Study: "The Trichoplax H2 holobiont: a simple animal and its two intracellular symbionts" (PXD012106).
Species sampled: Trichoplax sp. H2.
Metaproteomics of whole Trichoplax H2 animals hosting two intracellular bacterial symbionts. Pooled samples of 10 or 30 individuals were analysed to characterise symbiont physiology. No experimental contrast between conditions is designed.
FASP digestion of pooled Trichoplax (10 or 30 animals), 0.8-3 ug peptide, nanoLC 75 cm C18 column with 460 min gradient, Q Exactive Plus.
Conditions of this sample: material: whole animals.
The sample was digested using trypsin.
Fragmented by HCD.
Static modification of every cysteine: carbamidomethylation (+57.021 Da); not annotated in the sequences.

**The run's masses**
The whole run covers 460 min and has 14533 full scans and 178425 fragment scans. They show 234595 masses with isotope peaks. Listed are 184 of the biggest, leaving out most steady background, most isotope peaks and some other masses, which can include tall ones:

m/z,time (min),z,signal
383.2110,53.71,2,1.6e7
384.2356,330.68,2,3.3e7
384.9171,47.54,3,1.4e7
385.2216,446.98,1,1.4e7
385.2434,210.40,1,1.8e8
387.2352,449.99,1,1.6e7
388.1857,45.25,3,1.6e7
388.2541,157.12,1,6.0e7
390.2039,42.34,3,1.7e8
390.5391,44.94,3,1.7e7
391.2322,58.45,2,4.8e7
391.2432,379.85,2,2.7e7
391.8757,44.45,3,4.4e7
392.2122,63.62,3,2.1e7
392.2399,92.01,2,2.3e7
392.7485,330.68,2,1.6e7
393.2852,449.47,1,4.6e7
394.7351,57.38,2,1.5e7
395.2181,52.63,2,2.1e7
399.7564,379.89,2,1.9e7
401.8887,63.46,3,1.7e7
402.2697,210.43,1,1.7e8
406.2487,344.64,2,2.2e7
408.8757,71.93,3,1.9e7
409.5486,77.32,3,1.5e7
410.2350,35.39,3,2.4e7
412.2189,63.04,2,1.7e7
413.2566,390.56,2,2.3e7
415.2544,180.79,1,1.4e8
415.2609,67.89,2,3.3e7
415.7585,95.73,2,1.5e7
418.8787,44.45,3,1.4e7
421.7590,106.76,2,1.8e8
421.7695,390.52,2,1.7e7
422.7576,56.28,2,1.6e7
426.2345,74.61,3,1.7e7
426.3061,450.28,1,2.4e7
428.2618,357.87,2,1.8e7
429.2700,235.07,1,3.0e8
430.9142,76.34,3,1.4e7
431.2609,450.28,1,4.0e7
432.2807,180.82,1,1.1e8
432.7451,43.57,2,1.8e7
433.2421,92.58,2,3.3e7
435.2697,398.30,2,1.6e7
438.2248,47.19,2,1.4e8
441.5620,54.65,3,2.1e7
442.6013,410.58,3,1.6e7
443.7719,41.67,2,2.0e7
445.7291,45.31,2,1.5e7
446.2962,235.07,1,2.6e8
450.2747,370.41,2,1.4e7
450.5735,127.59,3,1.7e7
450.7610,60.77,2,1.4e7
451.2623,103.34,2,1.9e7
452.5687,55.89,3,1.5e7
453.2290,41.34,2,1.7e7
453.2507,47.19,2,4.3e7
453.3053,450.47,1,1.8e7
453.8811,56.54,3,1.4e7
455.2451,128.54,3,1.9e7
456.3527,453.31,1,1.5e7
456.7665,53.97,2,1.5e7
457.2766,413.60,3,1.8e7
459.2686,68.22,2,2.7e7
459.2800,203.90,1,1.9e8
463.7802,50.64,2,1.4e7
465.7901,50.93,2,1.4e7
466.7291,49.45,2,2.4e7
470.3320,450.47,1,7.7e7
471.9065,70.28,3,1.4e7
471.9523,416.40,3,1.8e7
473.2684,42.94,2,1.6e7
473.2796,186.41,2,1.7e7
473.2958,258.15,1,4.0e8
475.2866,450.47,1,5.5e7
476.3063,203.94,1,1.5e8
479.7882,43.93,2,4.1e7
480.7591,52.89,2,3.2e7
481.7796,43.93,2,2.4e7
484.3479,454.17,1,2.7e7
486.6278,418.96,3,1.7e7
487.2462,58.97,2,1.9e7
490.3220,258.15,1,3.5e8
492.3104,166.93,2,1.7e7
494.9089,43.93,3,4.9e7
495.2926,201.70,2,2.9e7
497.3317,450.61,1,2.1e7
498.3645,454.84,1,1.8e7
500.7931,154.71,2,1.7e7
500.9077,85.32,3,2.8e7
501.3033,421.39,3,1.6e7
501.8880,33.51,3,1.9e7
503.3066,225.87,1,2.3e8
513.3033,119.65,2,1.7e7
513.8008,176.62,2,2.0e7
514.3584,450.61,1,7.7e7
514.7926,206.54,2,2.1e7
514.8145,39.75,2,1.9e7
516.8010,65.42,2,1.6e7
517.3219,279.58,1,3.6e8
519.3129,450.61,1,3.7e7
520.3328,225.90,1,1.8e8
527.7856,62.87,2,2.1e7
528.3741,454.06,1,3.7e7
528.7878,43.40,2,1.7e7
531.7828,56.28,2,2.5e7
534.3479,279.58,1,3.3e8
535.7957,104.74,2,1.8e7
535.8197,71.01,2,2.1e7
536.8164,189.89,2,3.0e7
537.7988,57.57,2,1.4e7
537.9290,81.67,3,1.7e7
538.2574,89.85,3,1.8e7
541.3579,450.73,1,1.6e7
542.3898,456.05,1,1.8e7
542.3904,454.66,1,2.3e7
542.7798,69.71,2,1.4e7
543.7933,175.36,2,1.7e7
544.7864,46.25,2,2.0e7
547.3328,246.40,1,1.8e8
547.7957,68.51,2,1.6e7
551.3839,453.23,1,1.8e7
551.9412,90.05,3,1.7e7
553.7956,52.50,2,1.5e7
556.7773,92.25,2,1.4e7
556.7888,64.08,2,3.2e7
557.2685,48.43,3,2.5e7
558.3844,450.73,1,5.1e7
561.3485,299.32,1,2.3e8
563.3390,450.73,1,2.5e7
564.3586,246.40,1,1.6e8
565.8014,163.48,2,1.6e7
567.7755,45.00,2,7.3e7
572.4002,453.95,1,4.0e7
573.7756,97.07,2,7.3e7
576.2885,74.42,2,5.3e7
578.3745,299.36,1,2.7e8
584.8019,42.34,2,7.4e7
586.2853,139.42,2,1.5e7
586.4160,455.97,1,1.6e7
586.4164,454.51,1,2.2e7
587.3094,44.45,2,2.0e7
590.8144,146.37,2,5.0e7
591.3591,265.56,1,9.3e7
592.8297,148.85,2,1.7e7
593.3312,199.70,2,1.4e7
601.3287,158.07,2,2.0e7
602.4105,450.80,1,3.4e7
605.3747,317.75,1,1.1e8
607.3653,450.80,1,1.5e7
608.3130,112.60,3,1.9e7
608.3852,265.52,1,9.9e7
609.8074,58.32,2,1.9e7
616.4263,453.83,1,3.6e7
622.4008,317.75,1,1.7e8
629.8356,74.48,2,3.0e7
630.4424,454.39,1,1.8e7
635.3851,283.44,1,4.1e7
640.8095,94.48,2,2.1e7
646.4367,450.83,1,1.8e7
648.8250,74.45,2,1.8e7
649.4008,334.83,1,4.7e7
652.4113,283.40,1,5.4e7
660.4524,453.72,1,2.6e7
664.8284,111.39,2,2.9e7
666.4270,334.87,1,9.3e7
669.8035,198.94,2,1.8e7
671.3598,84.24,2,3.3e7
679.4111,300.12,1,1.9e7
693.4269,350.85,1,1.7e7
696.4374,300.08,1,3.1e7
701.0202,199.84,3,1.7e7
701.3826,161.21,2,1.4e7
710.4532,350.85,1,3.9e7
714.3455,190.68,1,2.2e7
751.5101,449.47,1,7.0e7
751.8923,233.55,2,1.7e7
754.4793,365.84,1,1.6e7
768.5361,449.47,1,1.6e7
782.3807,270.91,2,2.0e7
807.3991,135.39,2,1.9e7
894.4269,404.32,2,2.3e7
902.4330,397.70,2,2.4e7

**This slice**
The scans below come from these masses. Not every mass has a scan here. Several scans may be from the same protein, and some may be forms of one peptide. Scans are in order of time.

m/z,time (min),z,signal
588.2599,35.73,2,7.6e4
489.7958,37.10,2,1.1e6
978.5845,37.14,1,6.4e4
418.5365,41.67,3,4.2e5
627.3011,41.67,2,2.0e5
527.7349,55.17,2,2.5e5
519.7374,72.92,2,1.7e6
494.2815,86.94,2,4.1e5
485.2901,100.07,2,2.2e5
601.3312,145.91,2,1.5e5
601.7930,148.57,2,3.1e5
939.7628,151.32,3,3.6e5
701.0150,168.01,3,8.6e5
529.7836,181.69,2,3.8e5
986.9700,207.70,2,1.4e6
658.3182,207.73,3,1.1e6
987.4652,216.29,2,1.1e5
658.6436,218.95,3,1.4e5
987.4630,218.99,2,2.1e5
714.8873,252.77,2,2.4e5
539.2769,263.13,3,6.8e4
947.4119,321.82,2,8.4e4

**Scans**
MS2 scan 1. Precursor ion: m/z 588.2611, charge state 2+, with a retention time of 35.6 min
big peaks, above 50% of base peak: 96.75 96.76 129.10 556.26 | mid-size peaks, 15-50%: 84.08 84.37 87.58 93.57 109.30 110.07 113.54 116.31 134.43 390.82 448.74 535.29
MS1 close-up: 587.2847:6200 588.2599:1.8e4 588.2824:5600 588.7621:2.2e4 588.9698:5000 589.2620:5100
Ion assignments:
ion	m/z
y1-H2O	129.10
imm. K-NH3	84.08
First choice: KSFNDYCNK
Assignment confidence: low
Competing matches: none

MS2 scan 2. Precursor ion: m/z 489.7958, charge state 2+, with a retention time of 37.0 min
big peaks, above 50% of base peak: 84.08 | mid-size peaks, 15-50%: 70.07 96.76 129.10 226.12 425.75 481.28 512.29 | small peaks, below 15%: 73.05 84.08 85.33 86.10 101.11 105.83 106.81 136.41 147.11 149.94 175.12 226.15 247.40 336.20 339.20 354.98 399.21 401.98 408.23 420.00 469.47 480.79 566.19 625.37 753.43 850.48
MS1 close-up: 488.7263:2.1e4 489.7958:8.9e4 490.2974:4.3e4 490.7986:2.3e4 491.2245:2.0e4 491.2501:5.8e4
Ion assignments:
ion	m/z
y1	175.12
y3	399.21
y4	512.29
y5	625.37
y6	753.43
y7	850.48
y7^2+	425.75
b2	226.15
b3-H2O	336.20
a1	101.11
precursor-H2O^2+	480.79
precursor-NH3^2+	481.28
int(PQ)	226.12
int(PQI)	339.20
imm. P	70.07
imm. K-NH3	84.08
imm. L/I	86.10
First choice: KPQIIHSR
Assignment confidence: high
Competing matches: none

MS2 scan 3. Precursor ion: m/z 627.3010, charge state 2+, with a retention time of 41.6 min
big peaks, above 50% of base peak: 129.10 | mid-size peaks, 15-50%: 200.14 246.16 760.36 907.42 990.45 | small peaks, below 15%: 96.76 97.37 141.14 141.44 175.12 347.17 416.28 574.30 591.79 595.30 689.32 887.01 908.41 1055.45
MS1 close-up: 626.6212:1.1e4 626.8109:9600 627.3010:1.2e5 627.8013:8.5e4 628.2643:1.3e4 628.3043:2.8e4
Ion assignments:
ion	m/z
y1	175.12
y2	246.16
y5	574.30
y6	689.32
y7	760.36
y8	907.42
y10^2+	591.79
b2	200.14
b3	347.17
precursor-CH4SO^2+	595.30
First choice: AKM[Oxidation]FADQAEAR
Assignment confidence: high
Competing matches: none

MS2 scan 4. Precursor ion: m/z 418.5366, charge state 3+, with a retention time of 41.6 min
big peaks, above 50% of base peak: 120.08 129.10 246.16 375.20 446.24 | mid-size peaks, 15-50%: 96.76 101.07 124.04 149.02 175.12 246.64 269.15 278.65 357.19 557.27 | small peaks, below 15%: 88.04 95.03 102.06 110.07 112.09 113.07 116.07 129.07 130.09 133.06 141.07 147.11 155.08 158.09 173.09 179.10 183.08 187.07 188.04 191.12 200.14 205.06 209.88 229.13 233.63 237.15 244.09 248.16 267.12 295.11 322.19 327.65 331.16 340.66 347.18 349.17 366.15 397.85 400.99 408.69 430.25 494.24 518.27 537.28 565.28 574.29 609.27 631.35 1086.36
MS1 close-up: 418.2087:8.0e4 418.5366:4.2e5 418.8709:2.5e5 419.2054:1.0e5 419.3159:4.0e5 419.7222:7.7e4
The same neutral mass as scan 3, at another charge and at about the same time. Recurring here: scan 3's b2, b3, y1, y2 and y5.
Ion assignments:
ion	m/z
y1	175.12
y2	246.16
y3	375.20
y4	446.24
y5	574.29
b2	200.14
b3	347.18
b4	494.24
b5	565.28
b6^2+	340.66
y1-NH3	158.09
y2-NH3	229.13
y3-H2O	357.19
y3-H2O^2+	179.10
y5-NH3	557.27
y5-H2O^2+	278.65
b4-CH4SO	430.25
int(AD)	187.07
int(DQ)	244.09
int(M[Oxidation]F-CO)	267.12
int(M[Oxidation]F)	295.11
int(M[Oxidation]FA)	366.15
imm. D	88.04
imm. Q	101.07
imm. E	102.06
imm. R-NH3	112.09
imm. F	120.08
First choice: AKM[Oxidation]FADQAEAR
Assignment confidence: high
Competing matches: none

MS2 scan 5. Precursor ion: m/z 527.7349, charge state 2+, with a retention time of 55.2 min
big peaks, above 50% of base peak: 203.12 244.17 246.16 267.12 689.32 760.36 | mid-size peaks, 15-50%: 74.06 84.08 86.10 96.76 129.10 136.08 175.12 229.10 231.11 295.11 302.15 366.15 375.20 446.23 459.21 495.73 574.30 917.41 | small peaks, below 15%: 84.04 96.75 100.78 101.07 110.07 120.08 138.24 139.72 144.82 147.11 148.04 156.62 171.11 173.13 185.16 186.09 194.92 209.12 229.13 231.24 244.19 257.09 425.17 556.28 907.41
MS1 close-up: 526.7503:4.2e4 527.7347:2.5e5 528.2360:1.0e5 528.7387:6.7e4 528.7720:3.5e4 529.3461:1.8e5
Against scan 3, this peptide measures about 199.13 Da lighter. The peaks in common include scan 3's y1, y2, y5, y6 and y7.
Ion assignments:
ion	m/z
y1	175.12
y2	246.16
y3	375.20
y4	446.23
y5	574.30
y6	689.32
y7	760.36
b2	295.11
b3	366.15
y2-NH3	229.13
y5-H2O	556.28
b2-CH4SO	231.11
b3-CH4SO	302.15
a2	267.12
precursor-CH4SO^2+	495.73
imm. E-H2O	84.04
imm. Q	101.07
imm. F	120.08
First choice: M[Oxidation]FADQAEAR
Assignment confidence: high
Competing matches: none

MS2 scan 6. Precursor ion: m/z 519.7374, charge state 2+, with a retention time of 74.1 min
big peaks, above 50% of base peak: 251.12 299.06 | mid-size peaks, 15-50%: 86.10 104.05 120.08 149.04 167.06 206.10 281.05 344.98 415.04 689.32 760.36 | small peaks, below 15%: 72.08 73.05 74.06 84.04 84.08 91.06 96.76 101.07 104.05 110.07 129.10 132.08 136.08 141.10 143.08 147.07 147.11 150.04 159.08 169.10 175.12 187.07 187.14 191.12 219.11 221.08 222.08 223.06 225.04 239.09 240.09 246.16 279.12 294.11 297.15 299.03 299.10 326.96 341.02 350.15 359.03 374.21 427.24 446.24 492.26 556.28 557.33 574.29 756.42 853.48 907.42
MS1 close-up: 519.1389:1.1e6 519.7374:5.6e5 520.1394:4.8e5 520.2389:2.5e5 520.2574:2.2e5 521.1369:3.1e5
Against scan 5, this peptide measures about 16.00 Da lighter. Shared peaks include scan 5's y1, y2, y4, y5, y6 and y7. Moved by the same mass: that scan's b2 to 279.12, b3 to 350.15.
Ion assignments:
ion	m/z
y1	175.12
y2	246.16
y4	446.24
y5	574.29
y6	689.32
y7	760.36
y8	907.42
b2	279.12
b3	350.15
y5-H2O	556.28
a2	251.12
imm. E-H2O	84.04
imm. Q	101.07
imm. M	104.05
imm. F	120.08
First choice: MFADQAEAR
Assignment confidence: high
Competing matches: none

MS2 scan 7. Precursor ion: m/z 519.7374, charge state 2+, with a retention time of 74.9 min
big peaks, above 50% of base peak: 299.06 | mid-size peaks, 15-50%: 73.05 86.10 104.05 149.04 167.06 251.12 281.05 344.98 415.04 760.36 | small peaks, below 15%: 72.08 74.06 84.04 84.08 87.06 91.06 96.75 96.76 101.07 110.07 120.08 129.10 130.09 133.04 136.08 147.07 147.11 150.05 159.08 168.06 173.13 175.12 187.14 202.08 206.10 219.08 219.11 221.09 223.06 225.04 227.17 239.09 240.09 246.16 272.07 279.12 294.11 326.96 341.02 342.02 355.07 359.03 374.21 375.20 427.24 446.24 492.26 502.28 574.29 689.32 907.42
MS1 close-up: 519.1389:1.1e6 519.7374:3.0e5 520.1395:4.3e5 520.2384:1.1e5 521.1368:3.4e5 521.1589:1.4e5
The same precursor as scan 6. Shared peaks include scan 6's b2, y1, y2, y4, y5, y6, y7 and y8.
Ion assignments:
ion	m/z
y1	175.12
y2	246.16
y3	375.20
y4	446.24
y5	574.29
y6	689.32
y7	760.36
y8	907.42
b2	279.12
a2	251.12
imm. E-H2O	84.04
imm. Q	101.07
imm. M	104.05
imm. F	120.08
First choice: MFADQAEAR
Assignment confidence: high
Competing matches: none

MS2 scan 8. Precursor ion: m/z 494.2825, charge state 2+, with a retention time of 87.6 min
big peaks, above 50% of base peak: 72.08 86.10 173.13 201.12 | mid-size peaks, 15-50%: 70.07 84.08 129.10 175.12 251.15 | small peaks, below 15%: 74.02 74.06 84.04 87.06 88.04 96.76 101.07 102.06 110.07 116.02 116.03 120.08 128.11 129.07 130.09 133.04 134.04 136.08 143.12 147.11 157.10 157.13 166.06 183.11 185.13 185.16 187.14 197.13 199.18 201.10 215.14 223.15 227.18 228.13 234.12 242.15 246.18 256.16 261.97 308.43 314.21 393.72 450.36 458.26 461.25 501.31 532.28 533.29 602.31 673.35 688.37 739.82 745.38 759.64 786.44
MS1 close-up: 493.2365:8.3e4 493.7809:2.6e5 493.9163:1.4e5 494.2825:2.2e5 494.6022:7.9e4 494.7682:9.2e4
Ion assignments:
ion	m/z
y1	175.12
y5	461.25
y6	532.28
y8	688.37
b2	201.12
b2-H2O	183.11
a2	173.13
int(AG-CO)	101.07
int(AG)	129.07
int(VG-CO)	129.10
int(VG)	157.10
int(GVA)	228.13
int(VGV)	256.16
imm. V	72.08
imm. T	74.06
imm. L/I	86.10
First choice: SIVGVAGGATR
Assignment confidence: fairly high
Competing matches: none

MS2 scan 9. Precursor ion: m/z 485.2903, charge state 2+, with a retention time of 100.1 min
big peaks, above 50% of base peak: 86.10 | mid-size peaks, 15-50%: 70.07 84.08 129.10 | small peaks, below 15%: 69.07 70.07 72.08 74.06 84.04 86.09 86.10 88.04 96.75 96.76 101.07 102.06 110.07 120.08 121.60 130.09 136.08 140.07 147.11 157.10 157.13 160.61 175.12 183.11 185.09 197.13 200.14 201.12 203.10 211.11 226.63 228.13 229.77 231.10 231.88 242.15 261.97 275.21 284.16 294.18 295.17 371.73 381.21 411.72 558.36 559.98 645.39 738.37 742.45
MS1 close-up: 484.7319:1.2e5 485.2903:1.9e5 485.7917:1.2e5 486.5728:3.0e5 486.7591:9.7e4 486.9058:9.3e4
Ion assignments:
ion	m/z
y1	147.11
y5	558.36
y6	645.39
y7	742.45
y7^2+	371.73
b2	228.13
y1-H2O	129.10
y1-NH3	130.09
y2-NH3	201.12
b2-NH3	211.11
a2	200.14
int(PS-CO)	157.10
int(PS)	185.09
int(LQ)	242.15
int(PSV)	284.16
imm. P	70.07
imm. V	72.08
imm. Q-NH3	84.04
imm. K-NH3	84.08
imm. L/I	86.10
imm. Q	101.07
First choice: INPSVLQAK
Assignment confidence: fairly high
Competing matches: none

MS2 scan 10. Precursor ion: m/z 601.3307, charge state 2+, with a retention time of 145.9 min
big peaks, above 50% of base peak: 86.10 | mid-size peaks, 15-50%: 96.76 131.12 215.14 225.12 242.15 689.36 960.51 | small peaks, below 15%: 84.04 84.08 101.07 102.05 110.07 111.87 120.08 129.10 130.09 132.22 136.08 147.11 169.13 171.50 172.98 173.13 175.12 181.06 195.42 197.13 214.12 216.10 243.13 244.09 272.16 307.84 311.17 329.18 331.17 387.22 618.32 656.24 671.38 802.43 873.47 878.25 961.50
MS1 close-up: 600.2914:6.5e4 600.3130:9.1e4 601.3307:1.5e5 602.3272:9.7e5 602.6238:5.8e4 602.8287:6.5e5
Ion assignments:
ion	m/z
y1	175.12
y5	618.32
y6	689.36
y7	802.43
y8	873.47
y9	960.51
b2	242.15
b3	329.18
b2-NH3	225.12
b3-H2O	311.17
int(EL-CO)	215.14
int(QS)	216.10
int(EL)	243.13
int(SAL)	272.16
imm. E-H2O	84.04
imm. L/I	86.10
imm. Q	101.07
imm. E	102.05
First choice: LQSALAELSNR
Assignment confidence: high
Competing matches: none

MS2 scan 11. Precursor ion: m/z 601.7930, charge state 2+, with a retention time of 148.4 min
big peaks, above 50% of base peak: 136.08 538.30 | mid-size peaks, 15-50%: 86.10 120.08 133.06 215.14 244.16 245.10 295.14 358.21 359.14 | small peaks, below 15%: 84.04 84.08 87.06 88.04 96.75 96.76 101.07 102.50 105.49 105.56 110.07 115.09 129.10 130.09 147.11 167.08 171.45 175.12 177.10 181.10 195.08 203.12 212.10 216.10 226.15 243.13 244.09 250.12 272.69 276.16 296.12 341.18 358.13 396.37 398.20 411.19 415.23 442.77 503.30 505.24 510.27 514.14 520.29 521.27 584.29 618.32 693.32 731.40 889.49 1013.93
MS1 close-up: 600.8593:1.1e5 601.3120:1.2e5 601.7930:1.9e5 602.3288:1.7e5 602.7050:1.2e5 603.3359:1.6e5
Ion assignments:
ion	m/z
y1	133.06
y2	296.12
y6	693.32
b2	212.10
b4	411.19
b5	510.27
b2-NH3	195.08
a1	87.06
imm. Q-NH3	84.04
imm. Q	101.07
imm. Y	136.08
First choice: NPAQVPSVNYN
Assignment confidence: high
Competing matches: none

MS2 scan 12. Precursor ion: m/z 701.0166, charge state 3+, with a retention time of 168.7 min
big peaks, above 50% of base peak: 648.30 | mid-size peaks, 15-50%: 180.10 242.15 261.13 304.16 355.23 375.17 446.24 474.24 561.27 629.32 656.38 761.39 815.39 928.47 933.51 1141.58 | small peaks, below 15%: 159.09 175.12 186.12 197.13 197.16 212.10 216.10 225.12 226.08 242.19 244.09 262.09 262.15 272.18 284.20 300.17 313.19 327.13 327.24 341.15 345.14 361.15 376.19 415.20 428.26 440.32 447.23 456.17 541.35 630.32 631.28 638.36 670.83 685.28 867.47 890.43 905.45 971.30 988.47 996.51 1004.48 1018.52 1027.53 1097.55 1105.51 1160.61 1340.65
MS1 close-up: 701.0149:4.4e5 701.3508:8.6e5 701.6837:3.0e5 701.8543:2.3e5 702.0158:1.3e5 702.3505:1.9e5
Ion assignments:
ion	m/z
y1	175.12
y2	262.15
y3	376.19
y4	447.23
y5	561.27
y6	648.30
y7	761.39
y8	890.43
y9	1004.48
b2	242.19
b3	428.26
b4	541.35
b5	656.38
b7	867.47
b8	996.51
b9	1097.55
b11	1340.65
b11^2+	670.83
y6-NH3	631.28
b5-H2O	638.36
int(DPN)	327.13
int(PNE)	341.15
int(NET)	345.14
int(WLD)	415.20
int(DPNE)	456.17
int(PNETNE)	685.28
imm. W	159.09
First choice: KIWLDPNETNEISNANSR
Assignment confidence: high
Competing matches: none

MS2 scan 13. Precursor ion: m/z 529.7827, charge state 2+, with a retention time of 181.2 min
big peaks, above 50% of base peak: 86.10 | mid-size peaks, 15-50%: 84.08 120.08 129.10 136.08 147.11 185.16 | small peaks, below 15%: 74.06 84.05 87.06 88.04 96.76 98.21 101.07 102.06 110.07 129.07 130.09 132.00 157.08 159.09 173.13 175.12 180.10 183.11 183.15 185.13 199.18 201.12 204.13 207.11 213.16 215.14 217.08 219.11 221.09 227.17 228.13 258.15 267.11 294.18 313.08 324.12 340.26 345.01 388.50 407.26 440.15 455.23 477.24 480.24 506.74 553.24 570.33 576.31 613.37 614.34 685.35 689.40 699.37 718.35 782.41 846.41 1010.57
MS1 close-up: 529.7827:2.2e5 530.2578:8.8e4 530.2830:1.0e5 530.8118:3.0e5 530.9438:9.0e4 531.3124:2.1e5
Ion assignments:
ion	m/z
y1	147.11
y2	294.18
y3	407.26
y4	570.33
y5	699.37
y6	846.41
y7^2+	480.24
b2	213.16
y1-H2O	129.10
y1-NH3	130.09
y6-CH4SO	782.41
a2	185.16
int(M[Oxidation]EY)	440.15
imm. E-H2O	84.05
imm. K-NH3	84.08
imm. L/I	86.10
imm. E	102.06
imm. F	120.08
imm. Y	136.08
First choice: VLM[Oxidation]EYIFK
Assignment confidence: high
Competing matches: none

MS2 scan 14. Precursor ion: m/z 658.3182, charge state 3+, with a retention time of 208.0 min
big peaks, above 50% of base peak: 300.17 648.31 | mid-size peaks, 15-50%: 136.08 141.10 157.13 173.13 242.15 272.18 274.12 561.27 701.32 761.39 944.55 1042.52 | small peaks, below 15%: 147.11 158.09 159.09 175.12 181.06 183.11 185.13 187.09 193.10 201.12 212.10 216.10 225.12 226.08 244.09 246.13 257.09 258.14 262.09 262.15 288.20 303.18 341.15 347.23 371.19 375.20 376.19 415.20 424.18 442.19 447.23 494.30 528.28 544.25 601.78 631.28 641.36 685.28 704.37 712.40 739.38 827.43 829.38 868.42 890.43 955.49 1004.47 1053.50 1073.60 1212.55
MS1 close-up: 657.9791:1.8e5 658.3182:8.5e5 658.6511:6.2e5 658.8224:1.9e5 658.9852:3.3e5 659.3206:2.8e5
Relative to scan 12, this peptide measures about 128.10 Da lighter. The peaks in common include scan 12's y2, y3, y4, y5, y6, y7, y8 and y9. Moved by the same mass: that scan's b3 to 300.17 (b2 here), b5 to 528.28 (b4 here), b7 to 739.38 (b6 here), b8 to 868.42 (b7 here), b11 to 1212.55 (b10 here).
Ion assignments:
ion	m/z
y1	175.12
y2	262.15
y3	376.19
y4	447.23
y5	561.27
y6	648.31
y7	761.39
y8	890.43
y9	1004.47
b2	300.17
b4	528.28
b6	739.38
b7	868.42
b10	1212.55
y1-NH3	158.09
y5-NH3	544.25
y6-NH3	631.28
a2	272.18
int(PN)	212.10
int(TN)	216.10
int(NE-H2O)	226.08
int(NE)	244.09
int(PNE)	341.15
int(WLD)	415.20
int(PNET)	442.19
int(PNETNE)	685.28
imm. W	159.09
First choice: IWLDPNETNEISNANSR
Assignment confidence: high
Competing matches: none
Probably mixed in: SLGYAYVNFQQPNDAER/3 at m/z 657.98, with b2 201.12, b3 258.14, y3 375.20, y6 701.32, y7 829.38

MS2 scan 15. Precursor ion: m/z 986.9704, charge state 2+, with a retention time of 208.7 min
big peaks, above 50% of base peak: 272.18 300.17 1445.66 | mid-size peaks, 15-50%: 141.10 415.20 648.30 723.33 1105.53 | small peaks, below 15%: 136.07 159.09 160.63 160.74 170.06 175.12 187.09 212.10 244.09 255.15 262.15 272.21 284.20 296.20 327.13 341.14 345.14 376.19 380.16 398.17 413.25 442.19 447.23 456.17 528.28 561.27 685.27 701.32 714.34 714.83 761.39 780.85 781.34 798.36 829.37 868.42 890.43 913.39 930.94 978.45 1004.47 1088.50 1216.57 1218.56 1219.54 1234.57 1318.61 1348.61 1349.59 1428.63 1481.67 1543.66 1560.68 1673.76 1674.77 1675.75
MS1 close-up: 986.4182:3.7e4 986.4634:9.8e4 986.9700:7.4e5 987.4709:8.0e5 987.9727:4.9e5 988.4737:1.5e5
Same neutral mass as scan 14, at another charge. The peaks in common include that scan's y2, y3, y4, y5, y6, y7, y8 and y9.
Ion assignments:
ion	m/z
y1	175.12
y2	262.15
y3	376.19
y4	447.23
y5	561.27
y6	648.30
y7	761.39
y8	890.43
y9	1004.47
y10	1105.53
y11	1234.57
y12	1348.61
y13	1445.66
y13^2+	723.33
y14	1560.68
y14^2+	780.85
y15	1673.76
b2	300.17
b3	413.25
b4	528.28
b7	868.42
y10-NH3	1088.50
y13-NH3	1428.63
y13-NH3^2+	714.83
y14-NH3	1543.66
a2	272.18
precursor-NH3^2+	978.45
int(PN)	212.10
int(NE)	244.09
int(DPN)	327.13
int(PNE)	341.14
int(NET)	345.14
int(WLD)	415.20
int(PNET)	442.19
int(DPNE)	456.17
int(PNETNE)	685.27
imm. W	159.09
y15 M+1	1674.77
First choice: IWLDPNETNEISNANSR
Assignment confidence: high
Competing matches: none

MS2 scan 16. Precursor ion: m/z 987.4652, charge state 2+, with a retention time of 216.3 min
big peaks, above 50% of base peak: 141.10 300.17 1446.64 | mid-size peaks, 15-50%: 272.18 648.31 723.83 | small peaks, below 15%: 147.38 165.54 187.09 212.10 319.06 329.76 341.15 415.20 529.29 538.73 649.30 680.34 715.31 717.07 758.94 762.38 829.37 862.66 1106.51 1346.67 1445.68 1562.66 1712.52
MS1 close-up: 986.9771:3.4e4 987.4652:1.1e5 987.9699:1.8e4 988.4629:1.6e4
Compared with scan 14, this peptide measures about 0.98 Da heavier. The peaks in common include that scan's b2. Moved by the same mass: that scan's y6 to 649.30, y7 to 762.38.
Ion assignments:
ion	m/z
y6	649.30
y7	762.38
y10	1106.51
y13	1446.64
y13^2+	723.83
b2	300.17
y13-NH3^2+	715.31
y15-NH3^2+	829.37
a2	272.18
int(PN)	212.10
int(PNE)	341.15
int(WLD)	415.20
First choice: IWLDPNETNEISN[Deamidated]ANSR
Assignment confidence: low
Competing matches: IWLDPNETNEISNAN[Deamidated]SR (very low)
The peaks do not settle the modification site.

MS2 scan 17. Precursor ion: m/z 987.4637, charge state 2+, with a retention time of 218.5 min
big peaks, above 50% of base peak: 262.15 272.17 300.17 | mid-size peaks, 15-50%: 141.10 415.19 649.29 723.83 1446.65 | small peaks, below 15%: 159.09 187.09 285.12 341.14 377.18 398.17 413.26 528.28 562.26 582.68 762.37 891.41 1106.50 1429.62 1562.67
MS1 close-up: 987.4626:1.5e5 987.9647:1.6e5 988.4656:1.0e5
Relative to scan 14, the neutral mass is about 0.98 Da heavier. The peaks in common include scan 14's b2, b4 and y2. Shifted by that mass: that scan's y3 to 377.18, y5 to 562.26, y6 to 649.29, y7 to 762.37, y8 to 891.41.
Ion assignments:
ion	m/z
y2	262.15
y3	377.18
y5	562.26
y6	649.29
y7	762.37
y8	891.41
y10	1106.50
y13	1446.65
y13^2+	723.83
b2	300.17
b3	413.26
b4	528.28
y13-NH3	1429.62
a2	272.17
int(PNE)	341.14
int(WLD)	415.19
imm. W	159.09
First choice: IWLDPNETNEISNAN[Deamidated]SR
Assignment confidence: high
Competing matches: none

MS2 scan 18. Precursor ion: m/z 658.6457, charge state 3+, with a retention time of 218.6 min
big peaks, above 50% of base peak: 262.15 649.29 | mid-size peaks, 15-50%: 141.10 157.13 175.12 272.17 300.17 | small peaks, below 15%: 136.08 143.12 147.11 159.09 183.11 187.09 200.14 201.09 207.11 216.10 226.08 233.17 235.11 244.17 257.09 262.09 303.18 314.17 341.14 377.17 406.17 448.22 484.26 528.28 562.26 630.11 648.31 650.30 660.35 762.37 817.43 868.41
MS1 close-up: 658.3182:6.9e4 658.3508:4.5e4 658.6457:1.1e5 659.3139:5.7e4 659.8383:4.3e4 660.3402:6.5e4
Same neutral mass as scan 17, at another charge and at about the same time. Recurring here: that scan's b2, b4, y2, y3, y5, y6 and y7.
Ion assignments:
ion	m/z
y1	175.12
y2	262.15
y3	377.17
y4	448.22
y5	562.26
y6	649.29
y7	762.37
b2	300.17
b4	528.28
b7	868.41
y4-NH3^2+	216.10
a2	272.17
int(PNE)	341.14
imm. W	159.09
First choice: IWLDPNETNEISNAN[Deamidated]SR
Assignment confidence: high
Competing matches: none

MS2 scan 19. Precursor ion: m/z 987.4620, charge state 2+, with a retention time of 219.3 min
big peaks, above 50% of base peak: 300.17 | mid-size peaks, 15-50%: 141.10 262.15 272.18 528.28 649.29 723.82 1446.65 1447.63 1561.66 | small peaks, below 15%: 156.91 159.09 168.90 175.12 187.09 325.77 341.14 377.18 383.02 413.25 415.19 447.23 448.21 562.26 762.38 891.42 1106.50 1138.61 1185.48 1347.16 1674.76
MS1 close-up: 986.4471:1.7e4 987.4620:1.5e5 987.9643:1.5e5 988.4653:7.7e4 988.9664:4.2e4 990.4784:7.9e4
Same precursor as scan 17. Shared peaks include scan 17's y3, y5, y6, y7, y8, y10, y13 and y13^2+.
Ion assignments:
ion	m/z
y1	175.12
y2	262.15
y3	377.18
y4	448.21
y5	562.26
y6	649.29
y7	762.38
y8	891.42
y10	1106.50
y13	1446.65
y13^2+	723.82
y14	1561.66
y15	1674.76
b2	300.17
b3	413.25
b4	528.28
a2	272.18
int(PNE)	341.14
int(WLD)	415.19
imm. W	159.09
First choice: IWLDPNETNEISNAN[Deamidated]SR
Assignment confidence: fairly high
Competing matches: none

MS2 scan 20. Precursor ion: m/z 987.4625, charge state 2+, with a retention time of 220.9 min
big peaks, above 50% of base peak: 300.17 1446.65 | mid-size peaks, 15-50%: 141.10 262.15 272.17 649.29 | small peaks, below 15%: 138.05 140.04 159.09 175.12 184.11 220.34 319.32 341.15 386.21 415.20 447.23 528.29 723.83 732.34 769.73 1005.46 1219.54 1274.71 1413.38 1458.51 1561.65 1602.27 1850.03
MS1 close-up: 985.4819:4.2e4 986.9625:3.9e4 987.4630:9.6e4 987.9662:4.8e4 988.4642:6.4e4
The same precursor as scan 19, but 2 min later. Shared peaks include scan 19's b2, b4, y1, y2, y6, y13, y13^2+ and y14.
Ion assignments:
ion	m/z
y1	175.12
y2	262.15
y6	649.29
y9	1005.46
y13	1446.65
y13^2+	723.83
y14	1561.65
b2	300.17
b4	528.29
a2	272.17
int(WLD)	415.20
imm. W	159.09
First choice: IWLDPNETNEISNAN[Deamidated]SR
Assignment confidence: low
Competing matches: IWLDPNETNEISN[Deamidated]ANSR (very low)
The peaks do not settle the modification site.

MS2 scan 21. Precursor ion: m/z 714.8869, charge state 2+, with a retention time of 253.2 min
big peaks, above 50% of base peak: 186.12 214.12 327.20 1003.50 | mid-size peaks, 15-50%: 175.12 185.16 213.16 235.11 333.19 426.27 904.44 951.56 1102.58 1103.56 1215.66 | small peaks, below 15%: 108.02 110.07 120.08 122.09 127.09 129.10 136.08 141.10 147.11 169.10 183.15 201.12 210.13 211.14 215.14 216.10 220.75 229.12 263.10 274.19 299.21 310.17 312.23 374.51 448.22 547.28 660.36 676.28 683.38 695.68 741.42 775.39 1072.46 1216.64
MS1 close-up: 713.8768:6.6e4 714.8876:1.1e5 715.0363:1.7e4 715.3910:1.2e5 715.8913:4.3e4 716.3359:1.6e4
Ion assignments: -
First choice: unassigned

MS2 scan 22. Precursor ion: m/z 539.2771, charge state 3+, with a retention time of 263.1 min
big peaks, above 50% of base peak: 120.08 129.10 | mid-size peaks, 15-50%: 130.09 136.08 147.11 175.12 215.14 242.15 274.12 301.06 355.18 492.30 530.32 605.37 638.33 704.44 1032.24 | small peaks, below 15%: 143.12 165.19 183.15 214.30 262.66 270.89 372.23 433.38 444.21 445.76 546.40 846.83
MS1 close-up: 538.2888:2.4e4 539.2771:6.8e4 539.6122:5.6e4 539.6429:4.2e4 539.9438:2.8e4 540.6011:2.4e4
Ion assignments: -
First choice: not identified

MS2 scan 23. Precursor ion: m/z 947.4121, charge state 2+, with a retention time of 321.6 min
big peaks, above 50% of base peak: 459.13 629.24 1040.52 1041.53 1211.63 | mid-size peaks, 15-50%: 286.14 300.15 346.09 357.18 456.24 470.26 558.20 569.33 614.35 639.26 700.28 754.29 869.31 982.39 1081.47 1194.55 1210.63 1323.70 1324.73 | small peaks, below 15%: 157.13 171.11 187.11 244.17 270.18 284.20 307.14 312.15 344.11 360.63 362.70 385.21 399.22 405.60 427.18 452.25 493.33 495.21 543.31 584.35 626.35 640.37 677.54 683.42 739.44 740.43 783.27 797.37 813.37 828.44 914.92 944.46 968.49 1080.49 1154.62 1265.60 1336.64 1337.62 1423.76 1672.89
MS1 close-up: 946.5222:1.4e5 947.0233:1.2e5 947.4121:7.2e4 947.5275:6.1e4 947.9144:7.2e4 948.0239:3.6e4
Ion assignments:
ion	m/z
y2	307.14
y7	813.37
b8	1081.47
First choice: HCKFDFVM[Oxidation]NHTGPCK
Assignment confidence: low
Competing matches: none
Probably mixed in: IADVAVIGIPDVDAGELPK/2 at m/z 946.52, with y2 244.17, b3 300.15, b4 399.22, b5 470.26, y5 543.31, b6 569.33, y6 614.35, b8 739.44, y8 828.44, y10 1040.52, y12 1210.63

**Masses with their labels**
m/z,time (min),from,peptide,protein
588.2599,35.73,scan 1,KSFNDYCNK (uncertain),"DNA polymerase V (B3RSM5), if the peptide is right"
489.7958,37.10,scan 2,KPQIIHSR,Ribosomal protein L19 (B3SDH9)
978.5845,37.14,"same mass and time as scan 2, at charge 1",KPQIIHSR,Ribosomal protein L19 (B3SDH9)
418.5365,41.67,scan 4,AKM[Oxidation]FADQAEAR,Ribosomal protein L19 (B3SDH9)
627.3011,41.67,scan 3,AKM[Oxidation]FADQAEAR,Ribosomal protein L19 (B3SDH9)
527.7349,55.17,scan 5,M[Oxidation]FADQAEAR,Ribosomal protein L19 (B3SDH9)
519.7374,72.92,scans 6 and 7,MFADQAEAR,Ribosomal protein L19 (B3SDH9)
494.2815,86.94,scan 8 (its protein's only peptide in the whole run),SIVGVAGGATR,Protein root UVB sensitive/RUS domain-containing protein (B3RJX7) (rests on one peptide)
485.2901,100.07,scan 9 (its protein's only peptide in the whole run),INPSVLQAK,Phosphatidylinositol-specific phospholipase C X domain-containing protein (B3RZ97) (rests on one peptide)
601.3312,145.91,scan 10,LQSALAELSNR,DNA polymerase V (B3RSM5)
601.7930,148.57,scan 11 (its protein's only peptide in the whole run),NPAQVPSVNYN,MotA/TolQ/ExbB proton channel domain-containing protein (B3S0E3) (rests on one peptide)
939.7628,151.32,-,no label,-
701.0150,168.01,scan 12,KIWLDPNETNEISNANSR,Ribosomal protein L19 (B3SDH9)
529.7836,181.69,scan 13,VLM[Oxidation]EYIFK,Ribosomal protein L19 (B3SDH9)
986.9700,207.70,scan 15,IWLDPNETNEISNANSR,Ribosomal protein L19 (B3SDH9)
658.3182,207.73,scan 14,IWLDPNETNEISNANSR,Ribosomal protein L19 (B3SDH9)
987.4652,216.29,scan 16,IWLDPNETNEISN[Deamidated]ANSR (uncertain),"Ribosomal protein L19 (B3SDH9), if the peptide is right"
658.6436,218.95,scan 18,IWLDPNETNEISNAN[Deamidated]SR,Ribosomal protein L19 (B3SDH9)
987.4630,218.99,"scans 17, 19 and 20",IWLDPNETNEISNAN[Deamidated]SR,Ribosomal protein L19 (B3SDH9)
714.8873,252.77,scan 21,no label,-
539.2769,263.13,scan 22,no label,-
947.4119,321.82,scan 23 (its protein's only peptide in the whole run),HCKFDFVM[Oxidation]NHTGPCK (uncertain),"E1 domain-containing protein (B3RTK7), if the peptide is right (rests on one peptide)"

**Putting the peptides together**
- Scans 2, 3, 4, 5, 6, 7, 12, 13, 14, 15, 17, 18, 19 and 20: 6 peptides of Ribosomal protein L19 (TRIADDRAFT_64417, B3SDH9, Trichoplax adhaerens). These scans cover residues 21-38, 53-60, 137-144 and 152-162 of its 196 residues. Scan 16 may belong here too.